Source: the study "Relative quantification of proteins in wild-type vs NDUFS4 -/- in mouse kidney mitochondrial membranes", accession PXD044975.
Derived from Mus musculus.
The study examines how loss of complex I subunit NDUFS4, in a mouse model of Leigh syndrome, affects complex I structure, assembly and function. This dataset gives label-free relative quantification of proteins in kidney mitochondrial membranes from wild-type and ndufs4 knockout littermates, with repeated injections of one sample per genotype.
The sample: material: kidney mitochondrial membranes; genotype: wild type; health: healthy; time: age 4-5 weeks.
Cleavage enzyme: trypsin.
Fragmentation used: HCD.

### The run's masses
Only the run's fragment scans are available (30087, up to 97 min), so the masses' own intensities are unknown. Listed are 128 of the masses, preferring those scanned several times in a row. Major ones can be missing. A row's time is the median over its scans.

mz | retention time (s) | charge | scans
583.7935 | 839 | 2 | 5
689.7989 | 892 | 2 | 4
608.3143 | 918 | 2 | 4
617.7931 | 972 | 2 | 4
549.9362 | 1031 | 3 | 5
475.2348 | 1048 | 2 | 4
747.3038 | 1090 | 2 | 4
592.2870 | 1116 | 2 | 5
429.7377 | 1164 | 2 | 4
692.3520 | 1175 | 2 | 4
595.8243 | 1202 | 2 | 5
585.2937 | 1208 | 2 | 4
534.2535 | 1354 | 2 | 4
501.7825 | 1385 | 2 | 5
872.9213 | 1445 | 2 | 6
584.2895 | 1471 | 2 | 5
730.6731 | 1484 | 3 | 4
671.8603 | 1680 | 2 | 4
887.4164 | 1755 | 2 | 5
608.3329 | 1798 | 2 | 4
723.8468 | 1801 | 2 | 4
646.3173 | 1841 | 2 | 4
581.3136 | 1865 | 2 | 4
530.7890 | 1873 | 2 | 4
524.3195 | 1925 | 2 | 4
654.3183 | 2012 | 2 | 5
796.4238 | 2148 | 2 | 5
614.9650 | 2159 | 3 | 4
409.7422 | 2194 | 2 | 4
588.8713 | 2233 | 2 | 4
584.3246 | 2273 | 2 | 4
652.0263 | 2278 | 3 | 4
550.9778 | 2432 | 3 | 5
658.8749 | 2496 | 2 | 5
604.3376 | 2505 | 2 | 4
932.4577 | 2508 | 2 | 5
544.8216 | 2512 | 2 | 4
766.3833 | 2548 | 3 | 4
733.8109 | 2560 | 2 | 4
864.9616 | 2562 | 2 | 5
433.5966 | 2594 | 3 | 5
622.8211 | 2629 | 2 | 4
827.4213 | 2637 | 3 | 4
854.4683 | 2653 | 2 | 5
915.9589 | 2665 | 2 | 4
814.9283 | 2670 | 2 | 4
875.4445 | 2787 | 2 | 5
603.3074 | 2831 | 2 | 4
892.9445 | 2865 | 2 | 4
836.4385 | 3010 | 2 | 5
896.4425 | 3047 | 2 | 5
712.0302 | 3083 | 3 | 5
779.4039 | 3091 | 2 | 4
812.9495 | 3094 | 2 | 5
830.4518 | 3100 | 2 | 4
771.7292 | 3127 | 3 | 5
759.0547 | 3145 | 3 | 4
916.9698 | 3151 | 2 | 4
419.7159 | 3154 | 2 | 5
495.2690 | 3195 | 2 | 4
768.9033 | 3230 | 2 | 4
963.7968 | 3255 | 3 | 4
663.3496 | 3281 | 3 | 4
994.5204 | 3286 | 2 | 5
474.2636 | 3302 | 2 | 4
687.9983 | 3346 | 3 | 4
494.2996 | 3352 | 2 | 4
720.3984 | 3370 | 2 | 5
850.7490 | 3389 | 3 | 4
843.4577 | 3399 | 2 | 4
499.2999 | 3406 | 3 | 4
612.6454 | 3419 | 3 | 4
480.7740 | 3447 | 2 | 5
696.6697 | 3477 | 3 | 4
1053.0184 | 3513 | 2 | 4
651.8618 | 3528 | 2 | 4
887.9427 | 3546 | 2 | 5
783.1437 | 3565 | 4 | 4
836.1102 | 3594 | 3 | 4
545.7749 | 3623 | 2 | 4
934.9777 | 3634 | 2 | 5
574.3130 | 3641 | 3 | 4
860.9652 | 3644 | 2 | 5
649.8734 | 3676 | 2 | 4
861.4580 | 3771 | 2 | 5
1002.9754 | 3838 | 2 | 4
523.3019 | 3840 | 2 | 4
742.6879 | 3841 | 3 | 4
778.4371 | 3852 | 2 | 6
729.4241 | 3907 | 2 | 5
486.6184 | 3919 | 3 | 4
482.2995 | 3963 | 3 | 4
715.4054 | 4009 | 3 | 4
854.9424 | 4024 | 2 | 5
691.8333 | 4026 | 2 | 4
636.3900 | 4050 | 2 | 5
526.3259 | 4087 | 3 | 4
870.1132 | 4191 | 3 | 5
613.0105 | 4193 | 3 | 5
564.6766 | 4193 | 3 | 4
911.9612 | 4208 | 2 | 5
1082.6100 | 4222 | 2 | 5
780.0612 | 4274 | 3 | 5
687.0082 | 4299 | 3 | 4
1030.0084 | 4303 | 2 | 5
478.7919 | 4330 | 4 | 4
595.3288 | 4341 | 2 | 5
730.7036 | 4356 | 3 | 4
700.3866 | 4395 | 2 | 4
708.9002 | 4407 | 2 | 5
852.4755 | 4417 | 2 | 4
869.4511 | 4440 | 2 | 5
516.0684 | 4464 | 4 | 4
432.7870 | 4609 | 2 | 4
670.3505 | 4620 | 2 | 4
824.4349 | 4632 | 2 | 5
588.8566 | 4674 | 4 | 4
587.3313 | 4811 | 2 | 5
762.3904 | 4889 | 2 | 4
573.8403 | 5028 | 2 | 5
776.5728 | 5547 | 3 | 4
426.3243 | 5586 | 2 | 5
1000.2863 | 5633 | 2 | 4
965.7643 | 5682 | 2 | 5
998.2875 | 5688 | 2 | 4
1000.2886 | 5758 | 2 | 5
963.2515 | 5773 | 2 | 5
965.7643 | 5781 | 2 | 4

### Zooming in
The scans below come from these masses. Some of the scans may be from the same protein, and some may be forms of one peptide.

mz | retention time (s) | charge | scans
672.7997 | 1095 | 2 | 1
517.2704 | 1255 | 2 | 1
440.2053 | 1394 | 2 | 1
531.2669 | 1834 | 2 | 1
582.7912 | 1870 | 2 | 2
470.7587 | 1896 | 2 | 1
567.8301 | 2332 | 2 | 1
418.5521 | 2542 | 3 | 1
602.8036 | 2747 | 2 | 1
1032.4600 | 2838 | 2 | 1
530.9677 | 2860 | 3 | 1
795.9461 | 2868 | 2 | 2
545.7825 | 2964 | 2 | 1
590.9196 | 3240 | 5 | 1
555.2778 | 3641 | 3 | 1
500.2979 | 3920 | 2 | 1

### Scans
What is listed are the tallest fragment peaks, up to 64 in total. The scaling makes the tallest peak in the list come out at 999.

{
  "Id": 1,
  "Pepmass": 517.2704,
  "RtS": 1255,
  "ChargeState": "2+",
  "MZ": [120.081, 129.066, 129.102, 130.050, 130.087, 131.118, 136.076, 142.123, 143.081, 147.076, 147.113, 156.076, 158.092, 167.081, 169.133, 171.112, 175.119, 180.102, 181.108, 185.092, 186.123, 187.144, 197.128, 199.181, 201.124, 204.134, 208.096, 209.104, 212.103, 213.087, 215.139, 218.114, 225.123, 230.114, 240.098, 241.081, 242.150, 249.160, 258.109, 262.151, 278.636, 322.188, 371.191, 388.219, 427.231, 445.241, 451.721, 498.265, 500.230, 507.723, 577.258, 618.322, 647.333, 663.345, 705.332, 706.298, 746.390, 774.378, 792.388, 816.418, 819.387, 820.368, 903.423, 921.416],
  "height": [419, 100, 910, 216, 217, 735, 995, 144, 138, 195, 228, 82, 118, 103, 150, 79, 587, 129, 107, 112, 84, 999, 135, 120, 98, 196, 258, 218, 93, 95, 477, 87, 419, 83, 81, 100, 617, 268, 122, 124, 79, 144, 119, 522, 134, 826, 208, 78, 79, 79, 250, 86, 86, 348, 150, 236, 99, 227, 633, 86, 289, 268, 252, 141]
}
Peptide call: LQEFAGPSGK
Match confidence: 0.99
Alternatives: n/a
Protein: UbiE1 (Tmt1a, Q1XG79)
Ions assigned: y1-H2O 129.102, y5 445.241, y8 792.388, b2 242.150, y4 388.219, Imm-F 120.081, b2-NH3 225.123, y7 663.345, y9-NH3 903.423, y1 147.113, y8-H2O 774.378, y1-NH3 130.087, y9-H2O(2+) 451.721, y2 204.134, y5-H2O 427.231, b3 371.191, y2-H2O 186.123, y6-H2O 498.265

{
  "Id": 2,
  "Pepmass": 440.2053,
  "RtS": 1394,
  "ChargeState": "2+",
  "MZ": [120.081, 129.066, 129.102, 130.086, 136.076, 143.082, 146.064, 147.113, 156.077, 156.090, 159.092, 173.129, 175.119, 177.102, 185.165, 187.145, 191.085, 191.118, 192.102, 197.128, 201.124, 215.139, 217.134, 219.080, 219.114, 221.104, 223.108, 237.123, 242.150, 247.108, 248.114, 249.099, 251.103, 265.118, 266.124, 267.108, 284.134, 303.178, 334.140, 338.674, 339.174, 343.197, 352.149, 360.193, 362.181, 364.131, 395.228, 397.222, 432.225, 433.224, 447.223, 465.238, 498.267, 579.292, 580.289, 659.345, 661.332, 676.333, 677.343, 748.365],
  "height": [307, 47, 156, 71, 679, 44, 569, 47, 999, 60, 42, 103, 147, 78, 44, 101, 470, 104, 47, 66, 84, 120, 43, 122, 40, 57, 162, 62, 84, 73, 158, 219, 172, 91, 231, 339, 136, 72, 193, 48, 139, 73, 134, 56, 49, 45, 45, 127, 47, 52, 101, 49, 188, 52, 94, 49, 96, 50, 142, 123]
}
Peptide call: MSYTLQH
Match confidence: 0.99
Alternatives: n/a
Protein: Glycine N-acyltransferase (Glyat, Q91XE0)
Ions assigned: y1 156.077, Imm-Y 136.076, a2 191.085, y2-NH3 267.108, y2-H2O 266.124, int(SYT-H2O) 334.140, y4 498.267, y2 284.134, int(SYT) 352.149, y3 397.222, y6 748.365, b2 219.080, y5 661.332, int(TLQ) 343.197, int(SYTL) 465.238, b3-H2O 364.131

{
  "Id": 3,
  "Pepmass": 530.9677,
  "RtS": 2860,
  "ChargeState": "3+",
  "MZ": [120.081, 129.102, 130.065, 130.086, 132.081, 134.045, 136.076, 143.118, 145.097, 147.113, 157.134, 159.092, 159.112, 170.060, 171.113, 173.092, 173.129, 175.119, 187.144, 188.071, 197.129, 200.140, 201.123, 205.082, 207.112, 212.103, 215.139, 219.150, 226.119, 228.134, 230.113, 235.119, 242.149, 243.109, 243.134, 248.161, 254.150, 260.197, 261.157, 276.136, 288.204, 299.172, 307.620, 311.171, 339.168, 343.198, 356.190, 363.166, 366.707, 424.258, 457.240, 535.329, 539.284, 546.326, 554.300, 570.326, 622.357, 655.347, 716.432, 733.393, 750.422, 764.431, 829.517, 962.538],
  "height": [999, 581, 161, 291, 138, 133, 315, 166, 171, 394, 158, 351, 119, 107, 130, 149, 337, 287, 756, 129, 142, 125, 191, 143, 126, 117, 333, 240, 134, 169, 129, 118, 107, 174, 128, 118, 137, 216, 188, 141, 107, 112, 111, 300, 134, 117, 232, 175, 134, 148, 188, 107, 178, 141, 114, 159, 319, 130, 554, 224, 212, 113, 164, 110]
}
Peptide call: TIQNLASIQSFQIK
Match confidence: 0.99
Alternatives: n/a
Protein: Glycine N-acyltransferase (Glyat, Q91XE0)
Ions assigned: Imm-F 120.081, a2 187.144, y1-H2O 129.102, y1 147.113, b2 215.139, y5 622.357, y1-NH3 130.086, int(IQN) 356.190, y6-NH3 733.393, y2 260.197, y6 750.422, b4 457.240, int(QSF) 363.166, b5 570.326, b2-H2O 197.129, y6-H2O(2+) 366.707, b3 343.198, int(NLA) 299.172, y4 535.329

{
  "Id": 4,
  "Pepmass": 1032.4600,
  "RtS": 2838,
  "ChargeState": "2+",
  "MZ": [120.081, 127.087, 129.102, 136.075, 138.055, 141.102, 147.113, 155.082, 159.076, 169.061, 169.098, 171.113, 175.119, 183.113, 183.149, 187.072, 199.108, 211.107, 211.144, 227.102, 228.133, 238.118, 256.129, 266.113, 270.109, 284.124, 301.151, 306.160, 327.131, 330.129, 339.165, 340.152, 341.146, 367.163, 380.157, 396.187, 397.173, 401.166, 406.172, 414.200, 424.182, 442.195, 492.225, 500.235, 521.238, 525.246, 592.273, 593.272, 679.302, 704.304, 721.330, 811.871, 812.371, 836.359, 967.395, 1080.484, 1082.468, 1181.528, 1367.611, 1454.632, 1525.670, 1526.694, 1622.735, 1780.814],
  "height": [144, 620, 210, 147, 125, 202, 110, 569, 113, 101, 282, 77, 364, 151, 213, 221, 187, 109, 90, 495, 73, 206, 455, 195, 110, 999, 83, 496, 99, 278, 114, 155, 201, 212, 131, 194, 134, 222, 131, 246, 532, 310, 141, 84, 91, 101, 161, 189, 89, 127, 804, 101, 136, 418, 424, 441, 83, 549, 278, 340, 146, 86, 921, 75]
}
Peptide call: GPEGTPASWTLMDQTGEMR
Match confidence: 0.99
Alternatives: n/a
Protein: Glycine N-acyltransferase (Glyat, Q91XE0)
Ions assigned: b3 284.124, y14 1622.735, y6 721.330, a2 127.087, b2 155.082, y10 1181.528, b5-H2O 424.182, y2 306.160, int(PE) 227.102, a3 256.129, y9 1080.484, y8 967.395, y7 836.359, y1 175.119, y12 1454.632, b5 442.195, int(PA) 169.098, y11 1367.611, a5 414.200, int(EG) 187.072, int(PA-CO) 141.102, b4 341.146, b3-H2O 266.113, y5 593.272, int(TP) 199.108, b7-H2O 592.273, y13 1525.670, y4 492.225, y14(2+) M+1 812.371, y6-NH3 704.304, int(GT) 159.076, int(EG-H2O) 169.061, y14(2+) 811.871, b6-H2O 521.238, b8-H2O 679.302, int(TP-CO) 171.113, y16 1780.814

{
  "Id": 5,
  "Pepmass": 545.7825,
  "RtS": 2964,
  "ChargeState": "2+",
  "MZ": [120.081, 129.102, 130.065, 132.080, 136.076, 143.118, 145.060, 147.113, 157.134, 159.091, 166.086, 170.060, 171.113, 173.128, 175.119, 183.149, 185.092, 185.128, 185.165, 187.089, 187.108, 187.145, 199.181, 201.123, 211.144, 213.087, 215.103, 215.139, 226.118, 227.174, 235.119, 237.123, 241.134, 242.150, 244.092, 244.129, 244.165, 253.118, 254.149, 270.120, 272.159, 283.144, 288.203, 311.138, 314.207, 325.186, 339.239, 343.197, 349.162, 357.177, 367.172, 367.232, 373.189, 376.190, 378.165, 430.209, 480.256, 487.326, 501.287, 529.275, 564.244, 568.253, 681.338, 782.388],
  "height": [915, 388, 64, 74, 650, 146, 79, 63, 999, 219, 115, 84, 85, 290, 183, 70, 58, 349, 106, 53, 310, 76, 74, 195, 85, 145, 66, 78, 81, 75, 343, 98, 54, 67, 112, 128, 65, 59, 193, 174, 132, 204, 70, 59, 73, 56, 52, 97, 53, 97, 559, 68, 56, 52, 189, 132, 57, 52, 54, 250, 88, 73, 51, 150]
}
Peptide call: ALVDKWPDF
Match confidence: 0.40
Alternatives: n/a
Protein: Glycine N-acyltransferase (Glyat, Q91XE0) (or a close relative), if the peptide is right
Ions assigned: a2 157.134, Imm-F 120.081, b2 185.128, int(VDKW) 529.275, Imm-W 159.091, y3 378.165, int(DKW) 430.209, y1 166.086, int(VDK) 343.197, y4 564.244

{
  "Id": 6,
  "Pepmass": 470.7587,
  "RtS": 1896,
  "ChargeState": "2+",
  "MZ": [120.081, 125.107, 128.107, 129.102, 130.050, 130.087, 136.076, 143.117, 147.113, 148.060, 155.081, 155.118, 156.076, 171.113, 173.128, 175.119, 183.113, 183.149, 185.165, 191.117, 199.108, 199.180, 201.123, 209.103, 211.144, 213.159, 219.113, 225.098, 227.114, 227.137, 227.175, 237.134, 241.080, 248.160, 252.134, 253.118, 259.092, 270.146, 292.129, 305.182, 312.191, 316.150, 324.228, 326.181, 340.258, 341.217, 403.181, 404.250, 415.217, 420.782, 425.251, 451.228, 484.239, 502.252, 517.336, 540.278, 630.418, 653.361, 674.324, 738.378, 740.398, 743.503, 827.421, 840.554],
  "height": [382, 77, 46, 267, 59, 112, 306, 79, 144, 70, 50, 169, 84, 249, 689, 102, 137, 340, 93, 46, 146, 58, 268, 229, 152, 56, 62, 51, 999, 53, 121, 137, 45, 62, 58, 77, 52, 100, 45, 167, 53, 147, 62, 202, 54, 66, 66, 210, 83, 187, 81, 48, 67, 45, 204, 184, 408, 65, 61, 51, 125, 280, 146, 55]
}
Peptide call: LSSLDVVHA
Match confidence: 0.99
Alternatives: n/a
Protein: Glycine N-acyltransferase (Glyat, Q91XE0)
Ions assigned: y2 227.114, a2 173.128, b2 201.123, y2-H2O 209.103, y3 326.181, y5 540.278, int(SLD) 316.150, y8 827.421, b2-H2O 183.113, y7 740.398, b3-H2O 270.146, int(SLDV) 415.217, y4 425.251, int(SSLD) 403.181, y6 653.361, int(DVVH) 451.228

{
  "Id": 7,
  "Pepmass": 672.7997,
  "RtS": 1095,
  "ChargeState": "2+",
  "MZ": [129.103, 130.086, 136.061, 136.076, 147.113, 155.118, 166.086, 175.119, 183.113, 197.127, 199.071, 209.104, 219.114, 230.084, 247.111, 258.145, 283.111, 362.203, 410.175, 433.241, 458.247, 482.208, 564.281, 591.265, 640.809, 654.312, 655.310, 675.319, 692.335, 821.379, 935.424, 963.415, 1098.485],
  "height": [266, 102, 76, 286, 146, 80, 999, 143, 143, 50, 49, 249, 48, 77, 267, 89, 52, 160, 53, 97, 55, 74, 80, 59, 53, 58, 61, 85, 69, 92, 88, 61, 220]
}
Peptide call: VM[+15.9949]YNEQMASQK
Match confidence: 0.99
Alternatives: n/a
Protein: UbiE1 (Tmt1a, Q1XG79)
Ions assigned: Imm-Y 136.076, b2 247.111, y1-H2O 129.103, y9 1098.485, y3 362.203, y1 147.113, b2-CH4SO 183.113, y1-NH3 130.086, y4 433.241, y7 821.379, y2-NH3 258.145, y8 935.424, y6-NH3 675.319, y5 564.281, y6 692.335, b3 410.175, a2 219.114

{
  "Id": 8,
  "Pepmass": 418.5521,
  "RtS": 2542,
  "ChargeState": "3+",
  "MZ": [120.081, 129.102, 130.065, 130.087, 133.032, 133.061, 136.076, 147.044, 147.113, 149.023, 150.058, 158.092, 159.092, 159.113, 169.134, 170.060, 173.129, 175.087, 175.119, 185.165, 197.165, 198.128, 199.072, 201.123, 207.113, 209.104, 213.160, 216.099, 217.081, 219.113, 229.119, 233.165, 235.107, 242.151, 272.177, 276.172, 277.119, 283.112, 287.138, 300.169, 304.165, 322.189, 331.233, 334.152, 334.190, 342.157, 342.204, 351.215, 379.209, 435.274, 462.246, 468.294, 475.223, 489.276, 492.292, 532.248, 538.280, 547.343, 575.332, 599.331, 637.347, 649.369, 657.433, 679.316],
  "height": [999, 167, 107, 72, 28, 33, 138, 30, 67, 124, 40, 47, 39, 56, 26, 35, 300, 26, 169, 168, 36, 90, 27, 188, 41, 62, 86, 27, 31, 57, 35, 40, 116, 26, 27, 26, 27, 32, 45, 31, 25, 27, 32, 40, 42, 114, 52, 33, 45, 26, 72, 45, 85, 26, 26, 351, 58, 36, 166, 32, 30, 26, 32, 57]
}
Peptide call: KFWLFGGNER
Match confidence: 0.99
Alternatives: n/a
Protein: Glycine N-acyltransferase (Glyat, Q91XE0)
Ions assigned: Imm-F 120.081, y5 532.248, y1 175.119, b4 575.332, y4 475.223, b3 462.246, y6 679.316, y1-NH3 158.092, y2-NH3 287.138, Imm-W 159.092, a4 547.343, int(WL) 300.169, int(WL-CO) 272.177, b2 276.172, y2 304.165

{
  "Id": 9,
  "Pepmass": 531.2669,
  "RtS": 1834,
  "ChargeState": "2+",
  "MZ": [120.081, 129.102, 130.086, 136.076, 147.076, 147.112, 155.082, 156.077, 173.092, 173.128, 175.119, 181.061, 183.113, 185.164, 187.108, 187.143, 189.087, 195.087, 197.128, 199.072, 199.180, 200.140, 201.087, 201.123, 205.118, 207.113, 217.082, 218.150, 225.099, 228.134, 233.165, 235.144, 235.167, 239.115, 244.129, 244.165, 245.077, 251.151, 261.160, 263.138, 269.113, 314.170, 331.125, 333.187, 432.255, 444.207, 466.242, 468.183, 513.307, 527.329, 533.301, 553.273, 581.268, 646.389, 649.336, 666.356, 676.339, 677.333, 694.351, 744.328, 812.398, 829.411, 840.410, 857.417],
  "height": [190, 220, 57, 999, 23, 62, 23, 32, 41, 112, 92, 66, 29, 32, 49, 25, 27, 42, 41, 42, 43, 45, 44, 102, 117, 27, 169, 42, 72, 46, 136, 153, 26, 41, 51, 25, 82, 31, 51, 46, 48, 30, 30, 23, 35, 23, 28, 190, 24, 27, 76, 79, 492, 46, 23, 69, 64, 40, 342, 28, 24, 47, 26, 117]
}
Peptide call: HSENILYVS
Match confidence: 0.95
Alternatives: n/a
Protein: Glycine N-acyltransferase (Glyat, Q91XE0)
Ions assigned: Imm-Y 136.076, b5 581.268, b6 694.351, b4 468.183, int(SE) 217.082, int(YV-CO) 235.144, y2 205.118, b7 857.417, a5 553.273, b2 225.099, a6 666.356, b6-H2O 676.339, y2-H2O 187.108, int(YV) 263.138, int(NI) 228.134, int(NI-CO) 200.140, int(SE-H2O) 199.072, int(SEN) 331.125, int(SE-CO) 189.087, int(SENI) 444.207

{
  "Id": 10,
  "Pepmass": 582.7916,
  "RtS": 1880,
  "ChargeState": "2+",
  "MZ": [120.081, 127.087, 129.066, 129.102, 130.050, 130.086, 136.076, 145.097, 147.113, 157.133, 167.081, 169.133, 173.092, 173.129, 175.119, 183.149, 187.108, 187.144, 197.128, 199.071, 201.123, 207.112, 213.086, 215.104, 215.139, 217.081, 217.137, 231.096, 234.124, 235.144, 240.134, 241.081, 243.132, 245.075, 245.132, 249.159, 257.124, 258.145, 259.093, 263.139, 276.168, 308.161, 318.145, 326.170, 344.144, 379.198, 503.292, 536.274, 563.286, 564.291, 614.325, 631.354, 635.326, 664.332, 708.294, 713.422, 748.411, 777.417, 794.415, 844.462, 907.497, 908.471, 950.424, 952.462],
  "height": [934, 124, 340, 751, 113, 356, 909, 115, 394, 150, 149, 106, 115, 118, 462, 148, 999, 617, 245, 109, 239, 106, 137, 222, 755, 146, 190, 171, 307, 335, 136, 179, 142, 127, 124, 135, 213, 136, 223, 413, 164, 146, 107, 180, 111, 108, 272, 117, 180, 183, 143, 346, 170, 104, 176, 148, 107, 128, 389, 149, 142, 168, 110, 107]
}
Peptide call: GAQMLQM[+15.9949]LEK
Match confidence: 0.90
Alternatives: n/a
Protein: Glycine N-acyltransferase (Glyat, Q91XE0)
Ions assigned: y1-H2O 129.102, y1 147.113, y1-NH3 130.086, b2 129.066, b3 257.124, y7-CH4SO 844.462, y6-CH4SO 713.422, y2-H2O 258.145, y6 777.417, y4 536.274, y5 664.332

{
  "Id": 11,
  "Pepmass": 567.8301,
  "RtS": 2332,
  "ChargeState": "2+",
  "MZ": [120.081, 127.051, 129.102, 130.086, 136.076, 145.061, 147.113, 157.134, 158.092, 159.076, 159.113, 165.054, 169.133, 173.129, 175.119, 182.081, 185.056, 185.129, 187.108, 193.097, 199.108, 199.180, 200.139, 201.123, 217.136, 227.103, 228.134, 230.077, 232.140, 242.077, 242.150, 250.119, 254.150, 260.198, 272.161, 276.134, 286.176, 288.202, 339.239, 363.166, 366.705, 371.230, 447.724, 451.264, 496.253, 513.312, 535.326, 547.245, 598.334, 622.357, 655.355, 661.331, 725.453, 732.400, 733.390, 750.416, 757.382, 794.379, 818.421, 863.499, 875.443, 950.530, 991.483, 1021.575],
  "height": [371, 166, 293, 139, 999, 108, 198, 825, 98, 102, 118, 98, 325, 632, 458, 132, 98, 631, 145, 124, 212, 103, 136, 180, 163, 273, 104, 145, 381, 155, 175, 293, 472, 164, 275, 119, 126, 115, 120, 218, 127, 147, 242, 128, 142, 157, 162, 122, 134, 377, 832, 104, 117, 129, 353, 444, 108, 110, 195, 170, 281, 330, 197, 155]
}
Relative to scan 3, the neutral mass is about 456.24 Da lighter. Recurring here: scan 3's y1, y2, y4, y5 and y6.
Peptide call: LASIQSFQIK
Match confidence: 0.99
Alternatives: n/a
Protein: Glycine N-acyltransferase (Glyat, Q91XE0)
Ions assigned: a2 157.134, b2 185.129, b3-H2O 254.150, y6 750.416, y5 622.357, Imm-F 120.081, y6-NH3 733.390, y8 950.530, y1-H2O 129.102, b3 272.161, int(QSF) 363.166, y1 147.113, y7 863.499, y2 260.198, y4 535.326, y9 1021.575, y3-NH3 371.230, y1-NH3 130.086, y6-H2O 732.400, y6-H2O(2+) 366.705

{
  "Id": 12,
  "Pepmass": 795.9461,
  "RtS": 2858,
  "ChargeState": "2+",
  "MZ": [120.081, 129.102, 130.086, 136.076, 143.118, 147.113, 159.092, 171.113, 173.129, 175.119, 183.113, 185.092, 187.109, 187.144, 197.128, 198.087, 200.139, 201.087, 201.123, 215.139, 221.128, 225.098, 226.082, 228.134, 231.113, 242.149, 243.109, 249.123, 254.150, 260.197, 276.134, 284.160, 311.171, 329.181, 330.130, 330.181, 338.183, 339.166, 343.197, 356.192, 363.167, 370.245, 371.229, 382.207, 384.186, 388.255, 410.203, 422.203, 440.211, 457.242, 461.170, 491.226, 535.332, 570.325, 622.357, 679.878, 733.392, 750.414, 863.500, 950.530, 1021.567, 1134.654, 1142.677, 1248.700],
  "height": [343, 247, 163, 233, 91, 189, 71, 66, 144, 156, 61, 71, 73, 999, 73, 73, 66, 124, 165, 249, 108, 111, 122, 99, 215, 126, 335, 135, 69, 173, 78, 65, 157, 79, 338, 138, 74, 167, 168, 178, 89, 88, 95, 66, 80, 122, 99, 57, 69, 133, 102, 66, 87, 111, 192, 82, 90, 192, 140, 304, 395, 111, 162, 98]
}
Same neutral mass as scan 3, in a different charge state and at about the same time. Shared peaks include that scan's b2, b3, b4, b5, y1, y2, y5 and y6.
Peptide call: TIQNLASIQSFQIK
Match confidence: 0.99
Alternatives: n/a
Protein: Glycine N-acyltransferase (Glyat, Q91XE0)
Ions assigned: a2 187.144, y9 1021.567, Imm-F 120.081, int(QN) 243.109, y8 950.530, b2 215.139, y1-H2O 129.102, y6 750.414, y5 622.357, y1 147.113, int(IQN) 356.192, y2 260.197, b3 343.197, int(SI) 201.123, y1-NH3 130.086, int(SIQ-H2O) 311.171, int(SI-CO) 173.129, y7 863.500, b4 457.242, int(IQ) 242.149, y3 388.255, y10 1134.654, b5 570.325, int(NL) 228.134, y11 1248.700, y3-NH3 371.229, y6-NH3 733.392, int(QSF) 363.167, y3-H2O 370.245, y12-H2O(2+) 679.878, int(SIQ) 329.181, int(FQ) 276.134, b2-H2O 197.128, b4-NH3 440.211, int(NL-CO) 200.139, int(QSFQ) 491.226, int(SI-H2O) 183.113

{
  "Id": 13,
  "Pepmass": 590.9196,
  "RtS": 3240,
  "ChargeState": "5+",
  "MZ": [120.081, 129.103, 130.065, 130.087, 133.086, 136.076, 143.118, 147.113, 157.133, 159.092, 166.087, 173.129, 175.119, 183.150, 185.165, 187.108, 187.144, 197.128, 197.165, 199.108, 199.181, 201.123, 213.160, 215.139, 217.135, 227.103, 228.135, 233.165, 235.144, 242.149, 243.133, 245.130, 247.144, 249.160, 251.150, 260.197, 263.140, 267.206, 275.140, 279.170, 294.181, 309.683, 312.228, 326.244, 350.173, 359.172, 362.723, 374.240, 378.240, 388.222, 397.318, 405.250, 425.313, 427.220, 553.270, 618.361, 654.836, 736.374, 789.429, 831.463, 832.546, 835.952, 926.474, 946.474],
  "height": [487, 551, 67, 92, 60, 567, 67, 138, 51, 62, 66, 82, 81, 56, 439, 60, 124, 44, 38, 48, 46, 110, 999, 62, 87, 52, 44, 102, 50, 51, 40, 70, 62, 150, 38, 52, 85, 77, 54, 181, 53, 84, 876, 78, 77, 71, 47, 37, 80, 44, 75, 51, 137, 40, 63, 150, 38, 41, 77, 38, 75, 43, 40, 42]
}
Peptide call: KYLPESLKVYGTVYHMIHGNPFNLK picked at isotope +2
Match confidence: 0.90
Alternatives: n/a
Protein: Glycine N-acyltransferase (Glyat, Q91XE0)
Ions assigned: Imm-Y 136.076, y1-H2O 129.103, Imm-F 120.081, y5 618.361, y1 147.113, y1-NH3 130.087, y5(2+) 309.683, y7 789.429, int(NPF) 359.172, b2-NH3 275.140, y2 260.197, b3 405.250, b3-NH3 388.222, int(LPES) 427.220, b7 831.463, y3 374.240

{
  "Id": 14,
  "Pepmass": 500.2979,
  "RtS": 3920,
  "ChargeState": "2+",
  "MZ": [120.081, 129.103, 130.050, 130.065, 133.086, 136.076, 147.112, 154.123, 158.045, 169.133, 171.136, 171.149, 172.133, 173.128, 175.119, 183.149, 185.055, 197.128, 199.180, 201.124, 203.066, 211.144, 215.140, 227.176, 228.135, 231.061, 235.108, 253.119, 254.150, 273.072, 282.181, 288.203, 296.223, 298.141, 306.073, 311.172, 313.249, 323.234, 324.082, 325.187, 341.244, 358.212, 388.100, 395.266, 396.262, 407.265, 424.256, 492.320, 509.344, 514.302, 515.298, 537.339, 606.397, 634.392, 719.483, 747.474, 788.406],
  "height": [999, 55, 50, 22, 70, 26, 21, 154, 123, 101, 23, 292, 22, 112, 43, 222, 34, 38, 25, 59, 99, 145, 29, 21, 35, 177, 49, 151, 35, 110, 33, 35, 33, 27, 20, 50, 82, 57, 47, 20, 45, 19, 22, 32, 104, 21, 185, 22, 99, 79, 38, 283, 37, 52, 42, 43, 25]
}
Peptide call: PVGGLLPLFS
Match confidence: 0.99
Alternatives: n/a
Protein: Mannosyl-oligosaccharide 1,2-alpha-mannosidase IA (Man1a1, P45700)
Ions assigned: Imm-F 120.081, b6 537.339, int(LP-CO) 183.149, b5 424.256, y2 253.119, int(LP) 211.144, a5 396.262, a2 169.133, a6 509.344, b7 634.392, b4 311.172, y2-H2O 235.108, b8 747.474, a8 719.483, b2 197.128, a7 606.397, b3 254.150, int(GGL) 228.135, int(LL-CO) 199.180, int(LL) 227.176, int(PLF) 358.212

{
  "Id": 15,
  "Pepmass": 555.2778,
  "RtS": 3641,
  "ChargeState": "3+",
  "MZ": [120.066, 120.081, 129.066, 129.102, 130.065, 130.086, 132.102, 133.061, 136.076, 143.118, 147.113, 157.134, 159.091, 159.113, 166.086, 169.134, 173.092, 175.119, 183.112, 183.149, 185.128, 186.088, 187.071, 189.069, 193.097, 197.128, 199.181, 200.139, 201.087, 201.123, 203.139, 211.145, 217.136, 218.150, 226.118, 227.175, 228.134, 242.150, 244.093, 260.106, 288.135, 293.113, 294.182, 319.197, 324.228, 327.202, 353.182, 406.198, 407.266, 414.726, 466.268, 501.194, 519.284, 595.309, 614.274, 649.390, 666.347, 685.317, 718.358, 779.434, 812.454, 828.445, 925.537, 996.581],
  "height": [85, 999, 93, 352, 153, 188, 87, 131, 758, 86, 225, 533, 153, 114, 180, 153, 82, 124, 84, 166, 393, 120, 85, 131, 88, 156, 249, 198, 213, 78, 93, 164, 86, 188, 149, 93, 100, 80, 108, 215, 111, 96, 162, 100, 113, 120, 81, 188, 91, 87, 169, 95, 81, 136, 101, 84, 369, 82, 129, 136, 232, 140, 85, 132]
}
Peptide call: N[+0.9840]QEQLAAELAEFTAK
Match confidence: 0.95
Alternatives: n/a
Protein: Radixin (Rdx, P26043)
Ions assigned: Imm-F 120.081, y6 666.347, y1-H2O 129.102, y1 147.113, y2-H2O 200.139, y2 218.150, y1-NH3 130.086, y4 466.268, y5 595.309, y7 779.434, b2 244.093, b5 614.274, y3 319.197, b4 501.194, b6 685.317, y2-NH3 201.123

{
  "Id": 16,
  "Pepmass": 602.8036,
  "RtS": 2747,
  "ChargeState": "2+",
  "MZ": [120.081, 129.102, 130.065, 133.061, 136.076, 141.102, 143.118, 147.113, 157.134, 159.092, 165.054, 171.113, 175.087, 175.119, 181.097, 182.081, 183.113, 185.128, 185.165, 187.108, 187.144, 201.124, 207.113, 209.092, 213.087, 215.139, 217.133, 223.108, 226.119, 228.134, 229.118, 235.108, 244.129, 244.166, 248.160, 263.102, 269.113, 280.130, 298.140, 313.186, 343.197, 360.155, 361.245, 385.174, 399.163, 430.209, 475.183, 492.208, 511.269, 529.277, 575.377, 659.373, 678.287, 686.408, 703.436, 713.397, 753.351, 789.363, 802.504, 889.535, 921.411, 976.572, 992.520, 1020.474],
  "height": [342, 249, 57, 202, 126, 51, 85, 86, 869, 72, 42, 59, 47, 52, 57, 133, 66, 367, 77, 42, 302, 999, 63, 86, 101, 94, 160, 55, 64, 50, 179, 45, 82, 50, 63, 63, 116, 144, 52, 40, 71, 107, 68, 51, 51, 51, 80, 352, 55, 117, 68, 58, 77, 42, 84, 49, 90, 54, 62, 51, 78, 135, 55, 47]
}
Peptide call: ALVDKWPDFN
Match confidence: 0.99
Alternatives: n/a
Protein: Glycine N-acyltransferase (Glyat, Q91XE0) (or a close relative)
Ions assigned: a2 157.134, b2 185.128, y4 492.208, Imm-F 120.081, y1 133.061, y2 280.130, int(VDKW) 529.277, int(PDF) 360.155, y4-NH3 475.183, y7 921.411, y5 678.287, Imm-W 159.092, int(VDK) 343.197, y2-NH3 263.102, y6-NH3 789.363, int(WPD) 399.163, int(DKW) 430.209, b6 713.397, y8 1020.474

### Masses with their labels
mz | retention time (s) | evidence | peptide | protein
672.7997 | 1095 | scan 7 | VM[+15.9949]YNEQMASQK | Tmt1a
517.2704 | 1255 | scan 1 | LQEFAGPSGK | Tmt1a
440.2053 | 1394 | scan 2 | MSYTLQH | Glyat
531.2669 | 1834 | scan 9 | HSENILYVS | Glyat
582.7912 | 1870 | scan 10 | GAQMLQM[+15.9949]LEK | Glyat
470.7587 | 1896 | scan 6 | LSSLDVVHA | Glyat
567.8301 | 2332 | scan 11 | LASIQSFQIK | Glyat
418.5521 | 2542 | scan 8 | KFWLFGGNER | Glyat
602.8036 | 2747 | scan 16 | ALVDKWPDFN | Glyat (or a close relative)
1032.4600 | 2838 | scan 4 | GPEGTPASWTLMDQTGEMR | Glyat
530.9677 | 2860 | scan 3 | TIQNLASIQSFQIK | Glyat
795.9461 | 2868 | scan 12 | TIQNLASIQSFQIK | Glyat
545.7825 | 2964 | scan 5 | ALVDKWPDF (only a guess) | Glyat (or a close relative), if the peptide is right
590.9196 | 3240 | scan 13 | KYLPESLKVYGTVYHMIHGNPFNLK picked at isotope +2 | Glyat
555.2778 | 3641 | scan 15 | N[+0.9840]QEQLAAELAEFTAK | Rdx
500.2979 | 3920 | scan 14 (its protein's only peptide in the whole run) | PVGGLLPLFS | Man1a1 (rests on one peptide)

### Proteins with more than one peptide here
- Scans 1 and 7: 2 peptides of UbiE1 (Tmt1a, Q1XG79). These scans cover residues 45-55 and 62-71 of its 246 residues.
- Scans 2, 3, 4, 6, 8, 9, 10, 11, 12, 13 and 16: 10 peptides of Glycine N-acyltransferase (Glyat, Q91XE0). These scans cover residues 7-16, 20-54, 114-136, 170-178, 183-192, 211-229 and 275-281 of its 296 residues. 1 of the peptides could also come from a close relative. Scan 5 may belong here too.